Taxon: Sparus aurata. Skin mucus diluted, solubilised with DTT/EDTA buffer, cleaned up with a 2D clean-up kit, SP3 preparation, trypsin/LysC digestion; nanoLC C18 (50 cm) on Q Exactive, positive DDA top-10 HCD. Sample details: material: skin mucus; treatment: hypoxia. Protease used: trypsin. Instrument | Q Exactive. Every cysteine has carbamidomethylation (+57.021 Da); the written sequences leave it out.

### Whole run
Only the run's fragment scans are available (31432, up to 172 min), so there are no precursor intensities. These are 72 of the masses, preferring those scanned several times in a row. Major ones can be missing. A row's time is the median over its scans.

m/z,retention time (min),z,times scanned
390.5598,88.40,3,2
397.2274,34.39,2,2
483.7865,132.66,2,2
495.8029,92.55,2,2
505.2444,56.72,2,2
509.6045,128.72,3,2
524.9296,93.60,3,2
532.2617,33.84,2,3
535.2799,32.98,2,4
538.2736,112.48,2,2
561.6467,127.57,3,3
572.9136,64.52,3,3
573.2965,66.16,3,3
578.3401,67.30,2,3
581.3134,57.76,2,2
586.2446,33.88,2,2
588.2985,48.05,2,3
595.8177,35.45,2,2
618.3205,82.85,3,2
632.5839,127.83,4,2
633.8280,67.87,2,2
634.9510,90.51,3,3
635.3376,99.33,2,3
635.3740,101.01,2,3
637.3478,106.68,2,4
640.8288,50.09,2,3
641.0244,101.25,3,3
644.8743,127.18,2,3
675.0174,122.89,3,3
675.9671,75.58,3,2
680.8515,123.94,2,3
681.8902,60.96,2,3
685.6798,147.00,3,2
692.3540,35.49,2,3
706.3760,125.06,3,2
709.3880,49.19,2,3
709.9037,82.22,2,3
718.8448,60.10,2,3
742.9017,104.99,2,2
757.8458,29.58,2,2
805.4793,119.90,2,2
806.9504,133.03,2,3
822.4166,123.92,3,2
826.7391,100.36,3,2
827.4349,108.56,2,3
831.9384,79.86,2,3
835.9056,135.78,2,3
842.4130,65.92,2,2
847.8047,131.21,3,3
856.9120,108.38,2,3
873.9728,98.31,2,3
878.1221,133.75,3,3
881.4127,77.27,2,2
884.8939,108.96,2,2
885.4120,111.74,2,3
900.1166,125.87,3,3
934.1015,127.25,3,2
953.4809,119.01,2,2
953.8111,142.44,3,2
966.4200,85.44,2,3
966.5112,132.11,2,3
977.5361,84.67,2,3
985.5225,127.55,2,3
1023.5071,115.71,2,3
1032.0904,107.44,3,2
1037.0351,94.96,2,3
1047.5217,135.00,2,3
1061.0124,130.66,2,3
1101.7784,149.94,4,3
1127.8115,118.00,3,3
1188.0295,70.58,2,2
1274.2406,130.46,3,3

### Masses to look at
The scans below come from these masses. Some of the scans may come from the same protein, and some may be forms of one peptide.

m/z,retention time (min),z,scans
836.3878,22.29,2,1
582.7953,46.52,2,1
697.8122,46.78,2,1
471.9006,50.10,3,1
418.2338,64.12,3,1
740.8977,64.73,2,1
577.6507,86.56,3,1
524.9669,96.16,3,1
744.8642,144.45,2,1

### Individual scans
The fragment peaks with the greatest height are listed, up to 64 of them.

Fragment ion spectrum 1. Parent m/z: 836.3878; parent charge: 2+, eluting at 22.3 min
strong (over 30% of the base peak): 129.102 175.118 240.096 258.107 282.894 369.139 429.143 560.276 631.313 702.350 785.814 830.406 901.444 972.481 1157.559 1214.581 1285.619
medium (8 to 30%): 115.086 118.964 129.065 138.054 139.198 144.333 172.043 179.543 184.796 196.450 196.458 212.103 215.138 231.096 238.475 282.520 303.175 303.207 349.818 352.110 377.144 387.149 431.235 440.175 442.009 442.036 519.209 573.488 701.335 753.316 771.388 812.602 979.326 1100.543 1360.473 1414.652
Suggested sequence: EQEAGGQAAQAAEQQR (confident)
Fragment ions:
129.07,internal AG
175.12,y_1
240.10,b_2-H2O
258.11,b_2
303.18,y_2
369.14,b_3-H2O
387.15,b_3
431.24,y_3
440.18,b_4-H2O
560.28,y_4
631.31,y_5
702.35,y_6
753.32,b_8-H2O
830.41,y_7
901.44,y_8
972.48,y_9
1100.54,y_10
1157.56,y_11
1214.58,y_12
1285.62,y_13
1414.65,y_14

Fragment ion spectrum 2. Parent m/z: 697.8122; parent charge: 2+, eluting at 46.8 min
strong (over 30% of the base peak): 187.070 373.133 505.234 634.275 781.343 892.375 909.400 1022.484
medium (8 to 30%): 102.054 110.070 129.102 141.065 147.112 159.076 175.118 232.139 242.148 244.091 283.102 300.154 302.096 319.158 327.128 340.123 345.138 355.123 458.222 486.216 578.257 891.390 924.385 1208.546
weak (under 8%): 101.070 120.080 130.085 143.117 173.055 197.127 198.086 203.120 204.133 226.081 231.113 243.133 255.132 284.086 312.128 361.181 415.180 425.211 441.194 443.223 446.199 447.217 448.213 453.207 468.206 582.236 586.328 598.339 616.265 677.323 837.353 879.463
Suggested sequence: EGGGGISCVMQDGK (probable)
Fragment ions:
101.07,imm(Q)
102.05,a_1
129.10,y_1-H2O
130.09,y_1-NH3
147.11,y_1
159.08,a_2
187.07,b_2
204.13,y_2
226.08,b_3-H2O
244.09,b_3
283.10,b_4-H2O
319.16,y_3
340.12,b_5-H2O
447.22,y_4
453.21,b_6-H2O
578.26,y_5
677.32,y_6
837.35,y_7
924.39,y_8

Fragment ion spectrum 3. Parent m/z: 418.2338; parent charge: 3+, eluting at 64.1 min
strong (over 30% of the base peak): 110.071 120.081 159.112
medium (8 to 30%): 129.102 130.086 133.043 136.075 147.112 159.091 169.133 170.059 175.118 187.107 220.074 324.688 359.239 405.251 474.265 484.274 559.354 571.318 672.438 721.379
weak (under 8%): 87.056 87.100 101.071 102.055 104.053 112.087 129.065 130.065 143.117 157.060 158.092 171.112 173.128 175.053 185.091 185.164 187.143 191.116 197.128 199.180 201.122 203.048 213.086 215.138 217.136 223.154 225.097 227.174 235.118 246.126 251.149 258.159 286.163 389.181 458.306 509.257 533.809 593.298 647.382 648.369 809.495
Suggested sequence: CSPVHLTAVIR (confident)
Fragment ions:
110.07,imm(H)
112.09,imm(R-NH3)
133.04,a_1
158.09,y_1-NH3
175.12,y_1
220.07,a_2
405.25,y_7^2
458.31,y_4
559.35,y_5
672.44,y_6
809.50,y_7

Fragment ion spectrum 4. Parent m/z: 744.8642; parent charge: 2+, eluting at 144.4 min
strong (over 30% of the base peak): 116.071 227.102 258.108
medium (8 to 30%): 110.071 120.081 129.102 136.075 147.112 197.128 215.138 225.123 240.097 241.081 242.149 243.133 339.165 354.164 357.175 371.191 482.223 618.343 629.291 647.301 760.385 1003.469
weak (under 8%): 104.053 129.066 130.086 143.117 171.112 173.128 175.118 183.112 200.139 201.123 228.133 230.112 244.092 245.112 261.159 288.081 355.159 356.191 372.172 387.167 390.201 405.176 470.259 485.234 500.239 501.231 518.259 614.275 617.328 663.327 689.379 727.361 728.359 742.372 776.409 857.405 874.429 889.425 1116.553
Suggested sequence: EIEQFLENLQEP (confident)
Fragment ions:
116.07,y_1
120.08,imm(F)
200.14,internal NL-CO
215.14,a_2
225.12,b_2-H2O
227.10,y_2-H2O
228.13,internal NL
230.11,internal EQ-CO
240.10,internal EQ-H2O
242.15,internal LQ
243.13,b_2
244.09,internal EN
245.11,y_2
258.11,internal EQ
261.16,internal FL
339.17,internal LEN-H2O
354.16,b_3-H2O
355.16,y_3-H2O
356.19,internal NLQ
357.18,internal LEN
371.19,internal IEQ
372.17,b_3
387.17,internal EQF-H2O
390.20,internal FLE
405.18,internal EQF
470.26,internal LENL
482.22,b_4-H2O
485.23,internal ENLQ
518.26,internal IEQF
629.29,b_5-H2O
647.30,b_5
742.37,b_6-H2O
760.39,b_6
889.43,b_7
1003.47,b_8
1116.55,b_9

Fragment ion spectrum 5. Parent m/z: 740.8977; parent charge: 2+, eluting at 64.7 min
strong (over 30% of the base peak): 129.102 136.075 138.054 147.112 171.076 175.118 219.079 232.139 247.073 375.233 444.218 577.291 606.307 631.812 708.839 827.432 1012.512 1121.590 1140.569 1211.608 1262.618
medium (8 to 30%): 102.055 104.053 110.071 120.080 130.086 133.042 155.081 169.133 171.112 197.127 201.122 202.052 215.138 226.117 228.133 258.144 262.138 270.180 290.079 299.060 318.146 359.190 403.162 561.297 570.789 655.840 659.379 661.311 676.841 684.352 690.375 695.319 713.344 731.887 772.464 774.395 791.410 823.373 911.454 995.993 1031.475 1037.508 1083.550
Suggested sequence: LGVAGAGQHISDSLR (confident)
Fragment ions:
110.07,imm(H)
171.11,b_2
175.12,y_1
228.13,internal GVA
270.18,b_3
375.23,y_3
570.79,y_11^2
577.29,y_5
606.31,y_12^2
655.84,y_13^2
684.35,y_14^2
690.38,y_6
731.89,prec-H2O^2
791.41,b_9
827.43,y_7
1012.51,y_9
1083.55,y_10
1140.57,y_11
1211.61,y_12

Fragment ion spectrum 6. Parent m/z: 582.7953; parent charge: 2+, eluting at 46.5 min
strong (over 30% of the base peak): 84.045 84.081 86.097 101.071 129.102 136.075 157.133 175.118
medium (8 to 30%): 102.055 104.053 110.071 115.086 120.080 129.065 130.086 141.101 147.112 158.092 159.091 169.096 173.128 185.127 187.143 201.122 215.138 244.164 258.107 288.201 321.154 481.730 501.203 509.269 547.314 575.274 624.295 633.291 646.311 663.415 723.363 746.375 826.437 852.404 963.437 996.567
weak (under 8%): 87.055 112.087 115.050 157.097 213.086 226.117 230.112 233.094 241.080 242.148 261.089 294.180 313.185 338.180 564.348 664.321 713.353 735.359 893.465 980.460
Suggested sequence: ALQEVDGGTFK (probable)
Fragment ions:
84.05,imm(E-H2O)
84.08,imm(K-NH3)
86.10,imm(L/I)
101.07,imm(Q)
102.06,imm(E)
120.08,imm(F)
129.10,y_1-H2O
130.09,y_1-NH3
147.11,y_1
157.13,a_2
185.13,b_2
294.18,y_2
313.19,b_3
481.73,y_9-H2O^2
509.27,y_5
624.30,y_6
723.36,y_7
852.40,y_8
963.44,y_9-NH3
980.46,y_9

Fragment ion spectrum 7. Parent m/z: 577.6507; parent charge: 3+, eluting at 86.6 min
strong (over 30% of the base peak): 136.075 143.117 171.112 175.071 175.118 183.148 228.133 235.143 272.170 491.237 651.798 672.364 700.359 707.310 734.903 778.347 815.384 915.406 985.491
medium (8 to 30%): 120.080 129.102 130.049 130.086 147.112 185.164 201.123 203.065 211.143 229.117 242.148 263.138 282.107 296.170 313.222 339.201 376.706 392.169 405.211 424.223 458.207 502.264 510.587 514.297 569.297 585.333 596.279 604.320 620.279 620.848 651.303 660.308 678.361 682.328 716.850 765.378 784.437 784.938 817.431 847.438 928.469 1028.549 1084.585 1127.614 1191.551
Suggested sequence: YVLDRPAVGGVIVGCR (confident)
Fragment ions:
136.08,imm(Y)
175.12,y_1
228.13,internal AVG
235.14,a_2
263.14,b_2
392.17,y_3
491.24,y_4
604.32,y_5
620.85,b_12^2
678.36,y_13^2
734.90,y_14^2
784.44,y_15^2
784.94,y_15^2 isotope
817.43,y_8
1028.55,b_10
1084.59,y_11
1127.61,b_11

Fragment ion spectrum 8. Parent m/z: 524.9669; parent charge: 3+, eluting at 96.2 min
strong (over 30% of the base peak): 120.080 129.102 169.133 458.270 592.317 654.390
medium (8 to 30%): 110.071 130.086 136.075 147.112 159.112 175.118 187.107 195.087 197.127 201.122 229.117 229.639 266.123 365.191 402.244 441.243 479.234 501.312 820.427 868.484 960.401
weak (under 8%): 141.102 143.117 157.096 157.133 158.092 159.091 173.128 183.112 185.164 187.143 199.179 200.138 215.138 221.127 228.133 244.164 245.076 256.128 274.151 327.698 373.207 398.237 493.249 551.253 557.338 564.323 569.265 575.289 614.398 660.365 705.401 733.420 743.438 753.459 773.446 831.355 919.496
Suggested sequence: GHAVNLLDVPVPVSR (confident)
Fragment ions:
110.07,imm(H)
158.09,y_1-NH3
159.11,internal VS-CO
169.13,internal VP-CO
175.12,y_1
187.11,internal VS
195.09,b_2
197.13,internal VP
200.14,internal NL-CO
201.12,internal LD-CO
221.13,y_4-NH3^2
228.13,internal NL
229.12,internal LD
229.64,y_4^2
266.12,b_3
327.70,y_6^2
365.19,b_4
398.24,internal AVNL
441.24,y_4-NH3
458.27,y_4
479.23,b_5
557.34,y_5
564.32,a_6
575.29,b_6-NH3
592.32,b_6
654.39,y_6
705.40,b_7
753.46,y_7
820.43,b_8
868.48,y_8
919.50,b_9

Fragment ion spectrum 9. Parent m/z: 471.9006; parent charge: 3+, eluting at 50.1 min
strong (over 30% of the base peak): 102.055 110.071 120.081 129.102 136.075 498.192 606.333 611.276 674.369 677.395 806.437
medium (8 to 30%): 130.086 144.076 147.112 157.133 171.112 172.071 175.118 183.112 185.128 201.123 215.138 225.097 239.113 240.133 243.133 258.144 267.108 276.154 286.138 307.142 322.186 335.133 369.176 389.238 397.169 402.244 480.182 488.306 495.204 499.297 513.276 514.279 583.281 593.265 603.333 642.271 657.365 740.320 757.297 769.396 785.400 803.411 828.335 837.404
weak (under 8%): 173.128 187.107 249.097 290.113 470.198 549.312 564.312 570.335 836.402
Suggested sequence: HSDTGLEADVLEK (confident)
Fragment ions:
102.06,imm(E)
110.07,imm(H)
129.10,y_1-H2O
130.09,y_1-NH3
147.11,y_1
225.10,b_2
258.14,y_2-H2O
276.15,y_2
286.14,internal ADV
389.24,y_3
470.20,a_5
480.18,b_5-H2O
488.31,y_4
498.19,b_5
583.28,a_6
593.27,b_6-H2O
603.33,y_5
611.28,b_6
674.37,y_6
740.32,b_7
785.40,y_7-H2O
803.41,y_7
Likely interfering peptide: NGYGFINR, charge 2, m/z 470.74; its peaks: b_2 172.07, y_1 175.12, b_3 335.13, y_3 402.24, y_4 549.31, y_5 606.33, y_6 769.40

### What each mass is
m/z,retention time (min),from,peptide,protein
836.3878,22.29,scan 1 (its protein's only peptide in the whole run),EQEAGGQAAQAAEQQR,SPECC1 (rests on one peptide)
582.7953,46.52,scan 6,ALQEVDGGTFK,CPOX
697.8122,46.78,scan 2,EGGGGISCVMQDGK,CPOX
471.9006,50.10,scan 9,HSDTGLEADVLEK,Interferon-induced protein with tetratricopeptide repeats 1-like (A0A671URK2)
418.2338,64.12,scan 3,CSPVHLTAVIR,MINPP1
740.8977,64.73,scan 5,LGVAGAGQHISDSLR,Aldo-keto reductase family 1 member B7-like (A0A671VUF3)
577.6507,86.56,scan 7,YVLDRPAVGGVIVGCR,Aldo-keto reductase family 1 member B7-like (A0A671VUF3)
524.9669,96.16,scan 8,GHAVNLLDVPVPVSR,DNM1L
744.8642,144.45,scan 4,EIEQFLENLQEP,Interferon-induced protein with tetratricopeptide repeats 1-like (A0A671URK2)

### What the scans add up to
- Scans 2 and 6: 2 peptides of Oxygen-dependent coproporphyrinogen-III oxidase, mitochondrial (CPOX, A0A671YYS3). These scans cover residues 169-179 and 187-200 of its 455 residues.
- Scans 4 and 9: 2 peptides of Interferon-induced protein with tetratricopeptide repeats 1-like (LOC115590993, A0A671URK2). These scans cover residues 189-201 and 425-436 of its 436 residues.
- Scans 5 and 7: 2 peptides of Aldo-keto reductase family 1 member B7-like (LOC115585596, A0A671VUF3). These scans cover residues 274-304 of its 343 residues.